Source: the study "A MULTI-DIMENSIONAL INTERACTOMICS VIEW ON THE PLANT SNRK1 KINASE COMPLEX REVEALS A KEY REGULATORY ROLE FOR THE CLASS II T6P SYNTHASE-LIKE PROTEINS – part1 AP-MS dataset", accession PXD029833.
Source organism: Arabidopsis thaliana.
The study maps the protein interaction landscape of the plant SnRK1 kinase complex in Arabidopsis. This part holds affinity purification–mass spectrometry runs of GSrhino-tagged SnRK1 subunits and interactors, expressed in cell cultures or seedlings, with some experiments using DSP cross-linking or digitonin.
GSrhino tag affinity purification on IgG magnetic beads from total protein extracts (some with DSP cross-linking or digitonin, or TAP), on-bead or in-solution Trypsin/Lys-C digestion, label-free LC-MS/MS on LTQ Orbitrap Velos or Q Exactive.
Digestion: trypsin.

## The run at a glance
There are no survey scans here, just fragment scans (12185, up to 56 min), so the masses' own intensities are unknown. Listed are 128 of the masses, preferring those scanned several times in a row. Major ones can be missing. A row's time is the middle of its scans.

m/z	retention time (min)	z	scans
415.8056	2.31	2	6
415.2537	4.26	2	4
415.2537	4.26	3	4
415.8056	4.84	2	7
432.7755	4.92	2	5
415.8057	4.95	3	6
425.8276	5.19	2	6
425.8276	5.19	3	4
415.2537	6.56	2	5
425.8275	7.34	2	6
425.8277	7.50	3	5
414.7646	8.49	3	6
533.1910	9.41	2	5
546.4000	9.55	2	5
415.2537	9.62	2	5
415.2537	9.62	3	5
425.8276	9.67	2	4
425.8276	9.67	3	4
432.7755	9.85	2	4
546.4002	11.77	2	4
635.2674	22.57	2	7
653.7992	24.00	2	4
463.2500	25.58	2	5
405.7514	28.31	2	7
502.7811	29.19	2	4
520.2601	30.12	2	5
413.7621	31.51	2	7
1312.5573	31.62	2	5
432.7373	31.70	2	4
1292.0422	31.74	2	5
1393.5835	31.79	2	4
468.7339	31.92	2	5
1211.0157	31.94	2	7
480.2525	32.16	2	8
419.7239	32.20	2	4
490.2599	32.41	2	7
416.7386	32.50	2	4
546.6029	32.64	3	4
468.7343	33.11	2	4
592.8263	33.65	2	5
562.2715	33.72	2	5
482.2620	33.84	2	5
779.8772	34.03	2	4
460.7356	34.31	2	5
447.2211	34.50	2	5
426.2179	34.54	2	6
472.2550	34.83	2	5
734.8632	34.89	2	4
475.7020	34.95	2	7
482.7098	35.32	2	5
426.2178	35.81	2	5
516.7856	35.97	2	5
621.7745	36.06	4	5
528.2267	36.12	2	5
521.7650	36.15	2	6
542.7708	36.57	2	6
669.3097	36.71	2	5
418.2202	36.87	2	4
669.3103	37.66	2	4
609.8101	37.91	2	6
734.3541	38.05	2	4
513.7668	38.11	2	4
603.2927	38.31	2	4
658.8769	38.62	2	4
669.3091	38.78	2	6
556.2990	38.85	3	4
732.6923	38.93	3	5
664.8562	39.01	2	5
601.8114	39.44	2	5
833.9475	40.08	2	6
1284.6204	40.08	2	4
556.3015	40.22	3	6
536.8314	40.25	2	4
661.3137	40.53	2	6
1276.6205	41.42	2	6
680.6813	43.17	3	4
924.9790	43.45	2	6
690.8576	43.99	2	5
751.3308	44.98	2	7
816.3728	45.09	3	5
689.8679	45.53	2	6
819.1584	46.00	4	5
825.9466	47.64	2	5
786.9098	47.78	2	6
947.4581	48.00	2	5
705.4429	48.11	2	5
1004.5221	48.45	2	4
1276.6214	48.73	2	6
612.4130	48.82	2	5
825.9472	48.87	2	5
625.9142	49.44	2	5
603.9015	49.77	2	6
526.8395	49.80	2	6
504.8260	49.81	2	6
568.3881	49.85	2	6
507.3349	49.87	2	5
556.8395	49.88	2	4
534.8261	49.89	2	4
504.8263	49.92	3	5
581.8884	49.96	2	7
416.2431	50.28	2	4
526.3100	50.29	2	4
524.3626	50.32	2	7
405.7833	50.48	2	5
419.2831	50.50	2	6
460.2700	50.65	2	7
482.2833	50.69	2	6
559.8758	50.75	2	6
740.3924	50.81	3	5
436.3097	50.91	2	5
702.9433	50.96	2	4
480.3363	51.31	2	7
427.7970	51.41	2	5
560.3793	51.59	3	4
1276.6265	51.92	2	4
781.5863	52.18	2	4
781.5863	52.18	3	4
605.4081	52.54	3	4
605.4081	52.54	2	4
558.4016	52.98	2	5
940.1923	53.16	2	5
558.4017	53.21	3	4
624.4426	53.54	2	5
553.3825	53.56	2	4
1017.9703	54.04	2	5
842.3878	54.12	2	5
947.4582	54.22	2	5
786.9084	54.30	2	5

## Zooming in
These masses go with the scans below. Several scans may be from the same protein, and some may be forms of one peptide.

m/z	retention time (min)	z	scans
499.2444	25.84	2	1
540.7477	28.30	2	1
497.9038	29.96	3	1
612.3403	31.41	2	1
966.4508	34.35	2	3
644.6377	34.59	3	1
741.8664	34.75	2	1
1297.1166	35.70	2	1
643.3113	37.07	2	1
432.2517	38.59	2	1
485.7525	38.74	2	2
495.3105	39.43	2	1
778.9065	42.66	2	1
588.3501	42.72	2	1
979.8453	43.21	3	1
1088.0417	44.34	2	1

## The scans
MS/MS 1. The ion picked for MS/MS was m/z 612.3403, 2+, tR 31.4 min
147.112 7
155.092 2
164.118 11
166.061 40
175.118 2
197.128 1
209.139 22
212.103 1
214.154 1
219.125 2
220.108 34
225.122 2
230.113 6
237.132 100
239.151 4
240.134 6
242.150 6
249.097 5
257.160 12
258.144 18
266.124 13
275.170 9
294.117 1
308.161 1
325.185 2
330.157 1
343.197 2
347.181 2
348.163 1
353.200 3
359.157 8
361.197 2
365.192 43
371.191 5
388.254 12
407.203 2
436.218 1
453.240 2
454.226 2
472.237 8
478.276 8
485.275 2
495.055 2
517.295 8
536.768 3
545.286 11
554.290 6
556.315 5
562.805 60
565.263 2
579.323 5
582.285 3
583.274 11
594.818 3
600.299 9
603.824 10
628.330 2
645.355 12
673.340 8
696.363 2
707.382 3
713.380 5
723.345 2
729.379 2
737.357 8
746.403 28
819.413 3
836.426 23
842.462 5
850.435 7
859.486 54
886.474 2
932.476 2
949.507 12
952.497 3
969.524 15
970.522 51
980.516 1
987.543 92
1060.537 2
Fragment annotation: y_1 +K 147.11, y_2 +Q 275.17, y_3 +L 388.25, y_4 +E 517.30, y_5 +Q 645.36, y_6 +T 746.40, y_7 +L 859.49, y_8 +Q 987.54, y_9^2 +H 562.81, b_2 +VH 237.13, b_3 +Q 365.19, b_4 +L 478.28, b_5 +T 579.32, b_6 +Q 707.38, b_7 +E 836.43, b_8 +L 949.51, y_2-H2O 257.16, y_2-NH3 258.14, y_5-NH3 628.33, y_6-NH3 729.38, y_7-NH3 842.46, y_8-H2O 969.52, y_8-NH3 970.52, y_8-H2O^2 485.28, y_9-NH3^2 554.29, b_2-H2O 219.13, b_3-H2O 347.18, b_3-NH3 348.16, b_8-NH3 932.48, b_9-NH3 1060.54, a_2 209.14, prec-NH3^2 603.82, internal-TQ-H2O 212.10, internal-QL-CO 214.15, internal-TQ 230.11, internal-QL 242.15, internal-HQ 266.12, internal-QLT-H2O 325.19, internal-QLT 343.20, internal-TQE 359.16, internal-QEL 371.19, internal-LTQE 472.24
Assignment: VHQLTQELQK (99%)

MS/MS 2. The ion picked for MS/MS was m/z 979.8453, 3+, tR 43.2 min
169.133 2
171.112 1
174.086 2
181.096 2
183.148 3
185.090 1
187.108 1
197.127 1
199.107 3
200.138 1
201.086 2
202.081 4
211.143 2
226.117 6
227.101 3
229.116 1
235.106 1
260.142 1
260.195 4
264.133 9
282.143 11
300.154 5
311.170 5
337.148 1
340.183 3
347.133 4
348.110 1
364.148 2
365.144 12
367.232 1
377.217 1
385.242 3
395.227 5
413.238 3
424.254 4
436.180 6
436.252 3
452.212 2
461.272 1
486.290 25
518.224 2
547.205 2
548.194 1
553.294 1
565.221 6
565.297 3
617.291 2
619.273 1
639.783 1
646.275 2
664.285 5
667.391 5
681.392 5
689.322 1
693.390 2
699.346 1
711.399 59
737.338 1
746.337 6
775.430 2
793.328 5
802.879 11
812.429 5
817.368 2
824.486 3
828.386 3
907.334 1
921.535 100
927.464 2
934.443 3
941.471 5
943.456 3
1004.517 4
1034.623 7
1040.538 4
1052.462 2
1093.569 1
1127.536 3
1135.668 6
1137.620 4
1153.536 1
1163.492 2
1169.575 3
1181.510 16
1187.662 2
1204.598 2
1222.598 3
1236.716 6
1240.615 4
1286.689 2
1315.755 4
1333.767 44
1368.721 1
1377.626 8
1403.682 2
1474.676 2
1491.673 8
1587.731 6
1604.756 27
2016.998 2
Fragment annotation: y_2 +LK 260.20, y_4 +PE 486.29, y_6 +PQ 711.40, y_7 +I 824.49, y_8 +P 921.54, y_8^2 461.27, y_9 +I 1034.62, y_10 +T 1135.67, y_11 +T 1236.72, y_12 +P 1333.77, y_12^2 667.39, y_20^2 1137.62, y_24^2 1368.72, b_2 +NS 202.08, b_3 +Y 365.14, b_4 +A 436.18, b_5 +E 565.22, b_6 +V 664.29, b_7 +E 793.33, b_9 +MK 1052.46, b_10 +E 1181.51, b_11^2 +P 639.78, b_12 +V 1377.63, b_12^2 689.32, b_13 +N 1491.67, b_13^2 746.34, b_14 +L 1604.76, b_14^2 802.88, b_18 2017.00, y_6-H2O 693.39, y_12-H2O 1315.76, b_3-H2O 347.13, b_5-H2O 547.21, b_5-NH3 548.19, b_6-H2O 646.28, b_8-NH3 907.33, b_9-NH3^2 518.22, b_10-H2O 1163.49, b_13-H2O^2 737.34, b_14-NH3 1587.73, b_17-H2O^2 943.46, a_2 174.09, a_3 337.15, internal-PV-CO 169.13, internal-PT-CO 171.11, internal-PT-H2O 181.10, internal-LP-CO 183.15, internal-PV 197.13, internal-PT 199.11, internal-AE 201.09, internal-LP 211.14, internal-PQ 226.12, internal-EP 227.10, internal-EV 229.12, internal-YA 235.11, internal-MK 260.14, internal-AEV-H2O 282.14, internal-AEV 300.15, internal-PVN 311.17, internal-PEL 340.18, internal-YAE 364.15, internal-LPTT 413.24, internal-PVNL 424.25, internal-PIPQ 436.25, internal-PQPE 452.21, internal-PQPEL 565.30
Assignment: NSYAEVEMKEPVNLPTTIPIPQPELK (99%)

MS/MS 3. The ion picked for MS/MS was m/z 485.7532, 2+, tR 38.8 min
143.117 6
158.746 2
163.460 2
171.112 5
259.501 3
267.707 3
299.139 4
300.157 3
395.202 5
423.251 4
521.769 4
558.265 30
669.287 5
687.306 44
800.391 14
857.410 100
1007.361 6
Fragment annotation: y_6 687.31, y_7 +L 800.39, y_8 +G 857.41, b_2 +IG 171.11, a_2 143.12
Assignment: IGLSLEAHM (65%) / another sequence or form (35%)

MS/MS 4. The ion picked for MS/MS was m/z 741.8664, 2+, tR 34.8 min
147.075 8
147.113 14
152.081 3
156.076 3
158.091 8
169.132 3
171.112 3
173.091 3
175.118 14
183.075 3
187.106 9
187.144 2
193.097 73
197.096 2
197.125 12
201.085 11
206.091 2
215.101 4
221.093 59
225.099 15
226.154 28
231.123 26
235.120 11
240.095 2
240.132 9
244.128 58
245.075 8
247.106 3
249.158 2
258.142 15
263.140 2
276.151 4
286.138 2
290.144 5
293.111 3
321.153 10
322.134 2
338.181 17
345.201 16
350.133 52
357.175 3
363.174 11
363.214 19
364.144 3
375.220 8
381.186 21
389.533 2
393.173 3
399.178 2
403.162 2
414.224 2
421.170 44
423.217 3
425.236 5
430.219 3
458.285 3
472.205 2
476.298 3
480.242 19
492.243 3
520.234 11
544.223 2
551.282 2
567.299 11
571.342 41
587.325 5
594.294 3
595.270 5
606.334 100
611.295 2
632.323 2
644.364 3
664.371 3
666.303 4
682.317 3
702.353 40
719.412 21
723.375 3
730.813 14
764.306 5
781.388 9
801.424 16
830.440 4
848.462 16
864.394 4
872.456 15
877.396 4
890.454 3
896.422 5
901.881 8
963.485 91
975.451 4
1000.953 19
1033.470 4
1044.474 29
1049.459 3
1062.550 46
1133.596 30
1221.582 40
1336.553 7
Fragment annotation: y_1 +Q 147.08, y_2 +P 244.13, y_3 +H 381.19, y_5 +PK 606.33, y_6 +I 719.41, y_7 +E 848.46, y_8 +D 963.49, y_9 +V 1062.55, y_10 +A 1133.60, y_10^2 567.30, b_2 +GY 221.09, b_3 +E 350.13, b_4 +A 421.17, b_5 +V 520.23, b_7 +DE 764.31, b_8 +I 877.40, y_3-H2O 363.17, y_7-H2O 830.44, b_4-H2O 403.16, b_11-H2O 1221.58, b_11-H2O^2 611.30, a_2 193.10, a_3 322.13, a_4 393.17, a_5 492.24, internal-AV 171.11, internal-EA-CO 173.09, internal-EA-H2O 183.08, internal-VD-CO 187.11, internal-EA 201.09, internal-VD 215.10, internal-PK 226.15, internal-HP 235.12, internal-DE 245.08, internal-AVD 286.14, internal-YE 293.11, internal-PKH 363.21, internal-IPKH 476.30
Assignment: GYEAVDEIPKHPQ (99%)

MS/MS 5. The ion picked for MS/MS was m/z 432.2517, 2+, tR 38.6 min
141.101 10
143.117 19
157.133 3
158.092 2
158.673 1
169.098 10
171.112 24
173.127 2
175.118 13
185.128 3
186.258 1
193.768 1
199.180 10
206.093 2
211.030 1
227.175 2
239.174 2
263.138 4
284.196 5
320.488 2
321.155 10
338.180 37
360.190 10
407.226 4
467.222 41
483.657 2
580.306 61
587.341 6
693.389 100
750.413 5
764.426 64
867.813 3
Fragment annotation: y_1 +R 175.12, y_2 +Y 338.18, y_3 +E 467.22, y_4 +I 580.31, y_5 +L 693.39, y_6 +A 764.43, b_2 +VA 171.11, b_3 +L 284.20, y_1-NH3 158.09, y_2-NH3 321.16, a_2 143.12, internal-AL-CO 157.13, internal-AL 185.13, internal-LI-CO 199.18, internal-LI 227.18
Assignment: VALIEYR (99%)

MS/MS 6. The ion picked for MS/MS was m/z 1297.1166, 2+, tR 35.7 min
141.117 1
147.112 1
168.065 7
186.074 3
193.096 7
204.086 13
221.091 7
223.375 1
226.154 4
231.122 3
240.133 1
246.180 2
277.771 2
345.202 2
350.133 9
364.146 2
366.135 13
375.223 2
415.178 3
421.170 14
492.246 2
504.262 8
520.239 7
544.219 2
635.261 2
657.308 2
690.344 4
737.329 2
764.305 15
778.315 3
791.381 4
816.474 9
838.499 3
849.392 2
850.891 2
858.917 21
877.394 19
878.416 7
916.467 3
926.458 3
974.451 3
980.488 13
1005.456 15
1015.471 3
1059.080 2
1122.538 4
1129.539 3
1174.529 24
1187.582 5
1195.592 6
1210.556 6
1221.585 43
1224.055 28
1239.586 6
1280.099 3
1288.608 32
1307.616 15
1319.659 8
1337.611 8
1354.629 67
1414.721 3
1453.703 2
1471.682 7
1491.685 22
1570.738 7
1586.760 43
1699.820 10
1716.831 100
Compared with scan 4, this peptide measures about 1110.50 Da heavier. Shared peaks include scan 4's b_2, b_3, b_4, b_5, b_7 and b_8. Shifted by that mass, divided by the ion's charge: that scan's y_2 to 1354.63 (y_11 here), y_3 to 1491.69 (y_12 here), y_5 to 1716.83 (y_14 here), y_10^2 to 1122.54 (y_19^2 here).
Fragment annotation: y_1 +K 147.11, y_2 +V 246.18, y_3 +E 375.22, y_4 +E 504.26, y_5 +W 690.34, y_6 +T 791.38, y_7 +S 878.42, y_8 +H 1015.47, y_9 +N 1129.54, y_11 +PQ 1354.63, y_12 +H 1491.69, y_14 +PK 1716.83, y_14^2 858.92, y_19^2 1122.54, b_2 +GY 221.09, b_3 +E 350.13, b_4 +A 421.17, b_5 +V 520.24, b_6 +D 635.26, b_7 +E 764.31, b_8 +I 877.39, b_9 +P 974.45, b_11 +KH 1239.59, b_20^2 1174.53, b_21^2 +V 1224.06, y_11-NH3 1337.61, y_12-H2O^2 737.33, y_14-NH3 1699.82, b_11-H2O 1221.59, b_15-H2O^2 849.39, a_2 193.10, a_5 492.25, prec-NH3^2 1288.61, internal-PK 226.15, internal-YEA 364.15, internal-EAVD 415.18
Assignment: GYEAVDEIPKHPQNHSTWEEVK (99%)

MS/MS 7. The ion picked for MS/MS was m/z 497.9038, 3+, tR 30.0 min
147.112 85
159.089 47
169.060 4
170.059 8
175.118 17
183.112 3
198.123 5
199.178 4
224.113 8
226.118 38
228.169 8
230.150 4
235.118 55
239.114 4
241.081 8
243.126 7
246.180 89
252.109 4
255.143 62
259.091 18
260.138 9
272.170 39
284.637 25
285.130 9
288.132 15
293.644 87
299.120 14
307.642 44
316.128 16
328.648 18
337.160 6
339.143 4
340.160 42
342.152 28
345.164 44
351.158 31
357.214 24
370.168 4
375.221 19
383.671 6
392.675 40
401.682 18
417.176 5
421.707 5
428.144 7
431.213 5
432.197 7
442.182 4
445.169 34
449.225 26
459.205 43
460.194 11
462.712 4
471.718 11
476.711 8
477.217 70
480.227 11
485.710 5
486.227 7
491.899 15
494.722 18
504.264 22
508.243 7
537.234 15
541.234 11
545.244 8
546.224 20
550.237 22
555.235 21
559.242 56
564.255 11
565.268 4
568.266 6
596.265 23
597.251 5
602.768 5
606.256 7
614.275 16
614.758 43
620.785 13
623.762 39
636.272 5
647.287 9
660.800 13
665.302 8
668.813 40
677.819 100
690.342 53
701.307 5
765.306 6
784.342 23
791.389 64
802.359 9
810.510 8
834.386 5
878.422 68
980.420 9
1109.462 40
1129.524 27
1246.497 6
Compared with scan 6, this peptide measures about 1101.53 Da lighter. Shared peaks include that scan's y_1, y_2, y_3, y_4, y_5, y_6, y_7 and y_9. Moved by the same mass, divided by the ion's charge: that scan's b_20^2 to 623.76 (b_10^2 here).
Fragment annotation: y_1 +K 147.11, y_2 +V 246.18, y_3 +E 375.22, y_4 +E 504.26, y_5 +W 690.34, y_6 +T 791.39, y_7 +S 878.42, y_8^2 +H 508.24, y_9 +N 1129.52, y_9^2 565.27, y_11^2 +PQ 677.82, b_2 +HP 235.12, b_4 +QN 477.22, b_4^2 239.11, b_5 +H 614.28, b_5^2 307.64, b_6 +S 701.31, b_6^2 351.16, b_7 +T 802.36, b_7^2 401.68, b_8^2 +W 494.72, b_9^2 +E 559.24, b_10^2 +E 623.76, y_2-H2O 228.17, y_3-H2O 357.21, y_5-NH3^2 337.16, y_10-NH3^2 620.79, y_11-H2O^2 668.81, b_3-H2O 345.16, b_4-H2O 459.21, b_4-NH3 460.19, b_5-H2O 596.27, b_5-NH3 597.25, b_6-H2O^2 342.15, b_7-H2O 784.34, b_7-H2O^2 392.68, b_8-H2O^2 485.71, b_9-H2O^2 550.24, b_10-H2O^2 614.76, a_4 449.23, prec-H2O^3 491.90, internal-PQ-CO 198.12, internal-NH-CO 224.11, internal-PQ 226.12, internal-EE-H2O 241.08, internal-NH 252.11, internal-EE 259.09, internal-TW-CO 260.14, internal-TW 288.13, internal-WE 316.13, internal-NHS 339.14, internal-PQN 340.16, internal-TWE 417.18, internal-WEE 445.17, internal-PQNHST 665.30
Assignment: HPQNHSTWEEVK (99%)

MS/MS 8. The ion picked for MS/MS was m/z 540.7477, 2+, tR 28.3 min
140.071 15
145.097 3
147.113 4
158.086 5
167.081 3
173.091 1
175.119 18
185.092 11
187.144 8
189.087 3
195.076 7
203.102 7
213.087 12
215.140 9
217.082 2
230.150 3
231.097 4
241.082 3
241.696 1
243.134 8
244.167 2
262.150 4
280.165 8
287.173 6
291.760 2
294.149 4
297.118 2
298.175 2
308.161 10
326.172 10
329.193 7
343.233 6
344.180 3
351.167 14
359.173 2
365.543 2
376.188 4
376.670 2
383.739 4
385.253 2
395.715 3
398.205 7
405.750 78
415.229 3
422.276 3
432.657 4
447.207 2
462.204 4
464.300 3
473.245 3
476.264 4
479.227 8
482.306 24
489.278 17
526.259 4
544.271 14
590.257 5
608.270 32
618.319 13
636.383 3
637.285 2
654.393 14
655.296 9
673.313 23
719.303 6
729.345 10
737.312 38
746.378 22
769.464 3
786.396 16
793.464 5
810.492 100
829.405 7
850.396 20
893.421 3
Fragment annotation: y_1 +K 147.11, y_2 +M(ox) 294.15, y_3 +G 351.17, y_4 +Q 479.23, y_5 +E 608.27, y_6 +E 737.31, y_7 +L 850.40, b_2 +ET 231.10, b_3 +L 344.18, y_2-CH4SO 230.15, y_3-CH4SO 287.17, y_4-CH4SO 415.23, y_4-NH3 462.20, y_5-CH4SO 544.27, y_5-H2O 590.26, y_6-CH4SO 673.31, y_6-H2O 719.30, y_7-CH4SO 786.40, b_2-H2O 213.09, b_3-H2O 326.17, a_2 203.10
Assignment: ETLEEQGM(ox)K (99%)

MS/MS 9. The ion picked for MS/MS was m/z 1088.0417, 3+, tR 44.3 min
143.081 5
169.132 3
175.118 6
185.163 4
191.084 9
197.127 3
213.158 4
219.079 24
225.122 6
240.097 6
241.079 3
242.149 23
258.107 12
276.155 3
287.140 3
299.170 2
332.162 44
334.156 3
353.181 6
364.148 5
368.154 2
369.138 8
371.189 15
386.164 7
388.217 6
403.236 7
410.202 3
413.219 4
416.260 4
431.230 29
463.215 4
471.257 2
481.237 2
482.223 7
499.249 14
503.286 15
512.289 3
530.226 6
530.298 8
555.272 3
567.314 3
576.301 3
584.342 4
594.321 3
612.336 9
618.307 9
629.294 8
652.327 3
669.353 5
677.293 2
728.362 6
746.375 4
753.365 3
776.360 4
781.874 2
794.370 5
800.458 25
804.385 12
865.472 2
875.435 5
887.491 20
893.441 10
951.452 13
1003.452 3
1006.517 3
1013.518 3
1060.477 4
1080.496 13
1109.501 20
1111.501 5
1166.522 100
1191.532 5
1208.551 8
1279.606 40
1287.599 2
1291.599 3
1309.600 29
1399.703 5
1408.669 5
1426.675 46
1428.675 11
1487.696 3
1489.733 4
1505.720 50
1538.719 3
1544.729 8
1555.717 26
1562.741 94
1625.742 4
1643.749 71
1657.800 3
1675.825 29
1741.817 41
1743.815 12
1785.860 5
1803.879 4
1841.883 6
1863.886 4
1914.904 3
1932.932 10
Fragment annotation: -
Assignment: no peptide assigned

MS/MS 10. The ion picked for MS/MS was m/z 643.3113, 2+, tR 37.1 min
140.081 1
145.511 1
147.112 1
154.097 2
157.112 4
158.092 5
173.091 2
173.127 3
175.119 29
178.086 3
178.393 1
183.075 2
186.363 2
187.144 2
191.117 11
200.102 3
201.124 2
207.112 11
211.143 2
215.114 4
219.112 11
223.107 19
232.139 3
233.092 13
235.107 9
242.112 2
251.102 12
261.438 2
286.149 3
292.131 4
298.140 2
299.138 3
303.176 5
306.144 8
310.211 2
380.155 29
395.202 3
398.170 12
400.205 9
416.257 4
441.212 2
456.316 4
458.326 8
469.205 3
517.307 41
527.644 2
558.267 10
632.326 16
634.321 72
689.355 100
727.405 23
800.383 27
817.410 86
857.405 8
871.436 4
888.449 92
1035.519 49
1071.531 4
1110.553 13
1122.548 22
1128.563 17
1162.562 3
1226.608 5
Fragment annotation: y_1 +R 175.12, y_2 +Q 303.18, y_3 +L 416.26, y_4 +T 517.31, y_5 +D 632.33, y_6 +G 689.36, y_7 +Q 817.41, y_8 +A 888.45, y_9 +F 1035.52, y_10 +S 1122.55, b_2 +YS 251.10, b_3 +F 398.17, b_4 +A 469.21, y_1-NH3 158.09, y_2-NH3 286.15, y_7-NH3 800.38, y_7-H2O^2 400.21, b_2-H2O 233.09, b_3-H2O 380.16, a_2 223.11, a_4 441.21, internal-FA-CO 191.12, internal-AQ 200.10, internal-SF-CO 207.11, internal-FA 219.11, internal-SF 235.11, internal-SFA 306.14
Assignment: YSFAQGDTLQR (99%)

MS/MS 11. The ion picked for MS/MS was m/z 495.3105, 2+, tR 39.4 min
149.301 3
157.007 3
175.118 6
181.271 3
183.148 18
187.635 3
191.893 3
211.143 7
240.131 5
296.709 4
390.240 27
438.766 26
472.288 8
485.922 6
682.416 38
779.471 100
Fragment annotation: y_1 +R 175.12, y_4 +PVT 472.29, y_6 +PL 682.42, y_7 +P 779.47, y_7^2 390.24, y_8^2 +P 438.77, b_2 +IP 211.14, a_2 183.15
Assignment: IPPPLPVTR (99%)

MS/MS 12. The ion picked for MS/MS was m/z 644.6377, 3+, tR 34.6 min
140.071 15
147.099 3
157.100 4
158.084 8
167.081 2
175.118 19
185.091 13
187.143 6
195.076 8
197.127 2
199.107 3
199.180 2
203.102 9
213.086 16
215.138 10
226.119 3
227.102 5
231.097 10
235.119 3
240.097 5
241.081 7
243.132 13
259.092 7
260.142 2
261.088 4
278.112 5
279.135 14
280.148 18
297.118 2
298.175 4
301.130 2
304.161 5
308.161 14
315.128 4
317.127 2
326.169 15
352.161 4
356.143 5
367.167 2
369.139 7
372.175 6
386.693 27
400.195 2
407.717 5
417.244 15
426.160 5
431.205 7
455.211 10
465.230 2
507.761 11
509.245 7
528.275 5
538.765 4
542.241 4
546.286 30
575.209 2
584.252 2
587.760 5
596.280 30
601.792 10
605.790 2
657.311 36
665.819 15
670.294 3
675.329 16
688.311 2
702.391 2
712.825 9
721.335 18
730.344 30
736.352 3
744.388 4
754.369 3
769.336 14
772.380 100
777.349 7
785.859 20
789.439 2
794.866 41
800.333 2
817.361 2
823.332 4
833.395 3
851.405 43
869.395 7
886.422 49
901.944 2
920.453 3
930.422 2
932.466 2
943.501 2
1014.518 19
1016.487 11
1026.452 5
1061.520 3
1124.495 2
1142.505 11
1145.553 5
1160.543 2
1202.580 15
Relative to scan 8, this peptide measures about 851.41 Da heavier. Recurring here: that scan's b_2. Shifted by that mass: that scan's y_2 to 1145.55 (y_9 here), y_3 to 1202.58 (y_10 here).
Fragment annotation: y_1 +R 175.12, y_2 +E 304.16, y_3 +I 417.24, y_4 +E 546.29, y_5 +E 675.33, y_6 +P 772.38, y_6^2 386.69, y_7 +N 886.42, y_8 +K 1014.52, y_8^2 507.76, y_9 +M 1145.55, y_10 +G 1202.58, y_10^2 601.79, y_11^2 +Q 665.82, y_12^2 +E 730.34, y_13^2 +E 794.87, y_14^2 +L 851.41, b_2 +ET 231.10, y_4-H2O 528.28, y_5-H2O 657.31, y_6-H2O 754.37, y_7-NH3 869.40, y_12-H2O^2 721.34, y_13-H2O^2 785.86, b_2-H2O 213.09, b_3-H2O 326.17, b_4-H2O 455.21, b_5-H2O 584.25, b_7-H2O 769.34, b_10-H2O 1142.51, a_2 203.10, internal-TL-CO 187.14, internal-TL-H2O 197.13, internal-PE-CO 199.11, internal-TL 215.14, internal-PE 227.10, internal-EE-H2O 241.08, internal-LE 243.13, internal-EE 259.09, internal-MK 260.14, internal-EQG-H2O 297.12, internal-EQG 315.13, internal-QGM 317.13, internal-PEE 356.14, internal-LEE 372.18, internal-GMKN 431.21
Assignment: ETLEEQGMKNPEEIER (99%)

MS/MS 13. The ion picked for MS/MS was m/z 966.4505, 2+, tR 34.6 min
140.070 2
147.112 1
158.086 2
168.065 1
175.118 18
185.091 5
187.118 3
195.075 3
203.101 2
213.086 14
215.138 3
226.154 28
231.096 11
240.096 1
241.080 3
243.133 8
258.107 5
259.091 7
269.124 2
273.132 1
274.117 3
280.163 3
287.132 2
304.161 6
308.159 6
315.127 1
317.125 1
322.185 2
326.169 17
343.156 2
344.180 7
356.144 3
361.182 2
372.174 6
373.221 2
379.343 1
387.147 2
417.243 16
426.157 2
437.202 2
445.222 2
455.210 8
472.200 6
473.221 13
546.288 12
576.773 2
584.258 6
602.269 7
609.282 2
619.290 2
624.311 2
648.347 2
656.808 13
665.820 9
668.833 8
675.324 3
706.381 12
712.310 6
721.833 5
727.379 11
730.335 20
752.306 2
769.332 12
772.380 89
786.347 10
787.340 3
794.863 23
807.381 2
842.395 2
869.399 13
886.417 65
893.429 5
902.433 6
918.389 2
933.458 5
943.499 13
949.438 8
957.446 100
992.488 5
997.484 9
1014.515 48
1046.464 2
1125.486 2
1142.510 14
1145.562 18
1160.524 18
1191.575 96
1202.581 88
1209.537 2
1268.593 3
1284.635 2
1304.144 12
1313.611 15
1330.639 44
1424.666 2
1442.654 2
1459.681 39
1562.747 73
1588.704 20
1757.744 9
The same neutral mass as scan 12, in a different charge state and at about the same time. Recurring here: that scan's y_5, y_6, y_7, y_8, y_9, y_10, y_11^2 and y_13^2.
Fragment annotation: y_1 +R 175.12, y_2 +E 304.16, y_3 +I 417.24, y_4 +E 546.29, y_5 +E 675.32, y_6 +P 772.38, y_7 +N 886.42, y_8 +K 1014.52, y_9 +M 1145.56, y_10 +G 1202.58, y_11 +Q 1330.64, y_11^2 665.82, y_12 +E 1459.68, y_13 +E 1588.70, y_13^2 794.86, b_2 +ET 231.10, b_3 +L 344.18, b_4 +E 473.22, b_5 +E 602.27, b_6 +Q 730.34, b_7 +G 787.34, b_8 +M 918.39, b_9 +K 1046.46, b_10 +N 1160.52, y_2-NH3 287.13, y_7-NH3 869.40, y_8-NH3 997.48, y_11-NH3 1313.61, y_11-H2O^2 656.81, y_12-NH3 1442.65, y_12-NH3^2 721.83, y_13-NH3^2 786.35, y_14-H2O^2 842.40, y_15-NH3^2 893.43, b_2-H2O 213.09, b_3-H2O 326.17, b_4-H2O 455.21, b_5-H2O 584.26, b_6-H2O 712.31, b_7-H2O 769.33, b_10-H2O 1142.51, a_2 203.10, prec-H2O^2 957.45, internal-TL 215.14, internal-EQ-H2O 240.10, internal-EE-H2O 241.08, internal-LE 243.13, internal-EQ 258.11, internal-EE 259.09, internal-EQG 315.13, internal-QGM 317.13, internal-PEE 356.14, internal-LEE 372.17, internal-EEQ 387.15, internal-QGMK 445.22
Assignment: ETLEEQGMKNPEEIER (99%)

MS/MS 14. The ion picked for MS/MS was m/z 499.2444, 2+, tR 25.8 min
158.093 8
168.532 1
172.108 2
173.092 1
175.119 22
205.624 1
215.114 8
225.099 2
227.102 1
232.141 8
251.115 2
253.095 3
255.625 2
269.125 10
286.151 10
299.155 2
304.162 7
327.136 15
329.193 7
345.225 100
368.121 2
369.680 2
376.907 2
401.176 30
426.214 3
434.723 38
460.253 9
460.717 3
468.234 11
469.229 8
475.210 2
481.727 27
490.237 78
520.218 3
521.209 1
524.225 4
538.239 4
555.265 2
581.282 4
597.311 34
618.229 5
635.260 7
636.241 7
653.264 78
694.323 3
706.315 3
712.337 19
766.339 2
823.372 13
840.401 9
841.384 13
Fragment annotation: y_1 +R 175.12, y_2 +G 232.14, y_3 +L 345.23, y_4 +D 460.25, y_5 +H 597.31, y_6 +D 712.34, y_7^2 +R 434.72, b_2 +ER 286.15, b_3 +D 401.18, b_4 +H 538.24, b_5 +D 653.26, b_5^2 327.14, b_7 +LG 823.37, y_1-NH3 158.09, y_2-NH3 215.11, y_6-H2O 694.32, y_7-NH3^2 426.21, b_2-NH3 269.13, b_4-NH3 521.21, b_5-H2O 635.26, b_5-NH3 636.24, prec-H2O^2 490.24, internal-DH-CO 225.10, internal-DH 253.10, internal-DHD 368.12, internal-RDHD 524.23
Assignment: ERDHDLGR (99%)

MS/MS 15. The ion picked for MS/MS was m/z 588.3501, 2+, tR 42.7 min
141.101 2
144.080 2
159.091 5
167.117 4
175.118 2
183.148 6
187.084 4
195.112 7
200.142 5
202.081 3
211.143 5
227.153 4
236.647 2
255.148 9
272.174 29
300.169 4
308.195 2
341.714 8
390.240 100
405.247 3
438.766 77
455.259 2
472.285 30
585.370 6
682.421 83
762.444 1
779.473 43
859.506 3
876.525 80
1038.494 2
Relative to scan 11, this peptide measures about 186.08 Da heavier. Recurring here: scan 11's y_1, y_4, y_6, y_7, y_7^2 and y_8^2.
Fragment annotation: y_1 +R 175.12, y_4 +PVT 472.29, y_5 +L 585.37, y_6 +P 682.42, y_6^2 341.71, y_7 +P 779.47, y_7^2 390.24, y_8 +P 876.53, y_8^2 438.77, b_2 +WI 300.17, y_4-NH3 455.26, y_7-NH3 762.44, y_8-NH3 859.51, a_2 272.17, internal-PP-CO 167.12, internal-IP-CO 183.15, internal-PP 195.11, internal-IP 211.14, internal-IPP 308.20, internal-IPPP 405.25, Imm-W 159.09
Assignment: WIPPPLPVTR (99%)

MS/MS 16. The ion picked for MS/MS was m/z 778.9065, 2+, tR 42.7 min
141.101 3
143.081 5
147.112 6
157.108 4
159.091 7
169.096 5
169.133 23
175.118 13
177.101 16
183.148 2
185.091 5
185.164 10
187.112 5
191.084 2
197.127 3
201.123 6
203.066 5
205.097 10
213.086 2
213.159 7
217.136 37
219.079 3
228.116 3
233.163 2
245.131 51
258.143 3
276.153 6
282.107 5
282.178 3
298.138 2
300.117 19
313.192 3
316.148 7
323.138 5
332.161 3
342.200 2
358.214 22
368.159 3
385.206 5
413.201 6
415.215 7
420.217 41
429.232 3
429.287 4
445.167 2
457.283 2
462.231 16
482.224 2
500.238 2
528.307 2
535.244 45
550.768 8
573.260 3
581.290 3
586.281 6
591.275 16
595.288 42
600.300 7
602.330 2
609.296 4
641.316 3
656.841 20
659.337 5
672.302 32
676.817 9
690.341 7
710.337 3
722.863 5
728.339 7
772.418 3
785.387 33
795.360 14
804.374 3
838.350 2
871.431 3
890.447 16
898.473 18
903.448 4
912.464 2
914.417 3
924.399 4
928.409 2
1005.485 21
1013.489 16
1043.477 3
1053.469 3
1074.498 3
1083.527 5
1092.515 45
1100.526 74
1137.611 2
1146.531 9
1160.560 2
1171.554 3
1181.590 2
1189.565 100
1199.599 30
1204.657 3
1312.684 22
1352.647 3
Fragment annotation: y_1 +R 175.12, y_4 +SSA 420.22, y_5 +N(deam) 535.24, y_6 +H 672.30, y_7 +L 785.39, y_8 +I 898.47, y_9 +D 1013.49, y_10 +S 1100.53, y_10^2 550.77, y_11 +V 1199.60, y_11^2 600.30, y_12 +L 1312.68, y_12^2 656.84, b_2 +LM 245.13, b_3 +L 358.21, b_4 +V 457.28, b_6 +SD 659.34, b_7 +I 772.42, y_1-H2O 157.11, y_11-H2O 1181.59, a_2 217.14, a_4 429.29, internal-LV-CO 185.16, internal-SD 203.07, internal-LV 213.16, internal-SDI-H2O 298.14, internal-SDI 316.15, internal-DIL 342.20, internal-LVSD 415.22, internal-SDIL 429.23
Assignment: LMLVSDILHN(deam)SSAR (85%) / LMLVSDIIHN(deam)SSAR (10%)

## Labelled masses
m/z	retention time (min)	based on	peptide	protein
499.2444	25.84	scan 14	ERDHDLGR	RRC1
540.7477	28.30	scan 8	ETLEEQGM(ox)K	RRC1
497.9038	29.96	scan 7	HPQNHSTWEEVK	RRC1
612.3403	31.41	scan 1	VHQLTQELQK	FLXL2
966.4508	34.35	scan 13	ETLEEQGMKNPEEIER	RRC1
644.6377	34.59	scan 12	ETLEEQGMKNPEEIER	RRC1
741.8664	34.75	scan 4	GYEAVDEIPKHPQ	RRC1
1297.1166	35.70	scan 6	GYEAVDEIPKHPQNHSTWEEVK	RRC1
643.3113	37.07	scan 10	YSFAQGDTLQR	RRC1 (or a close relative)
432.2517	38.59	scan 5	VALIEYR	RRC1
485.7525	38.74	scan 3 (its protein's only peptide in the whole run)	IGLSLEAHM (uncertain)	F-box domain-containing protein (A0A178UE62), if the peptide is right (rests on one peptide)
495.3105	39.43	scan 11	IPPPLPVTR	RRC1
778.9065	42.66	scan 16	LMLVSDILHN(deam)SSAR	RRC1 (or a close relative)
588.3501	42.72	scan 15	WIPPPLPVTR	RRC1
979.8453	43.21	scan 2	NSYAEVEMKEPVNLPTTIPIPQPELK	RRC1
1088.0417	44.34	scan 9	unknown	-

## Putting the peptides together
- Scans 2, 4, 5, 6, 7, 8, 10, 11, 12, 13, 14, 15 and 16: 12 peptides of Protein RRC1 (RRC1, Q9C5J3). These scans cover residues 377-387, 402-411, 498-511, 672-693, 701-726, 804-826 and 889-896 of its 946 residues. 2 of the peptides could also come from a close relative.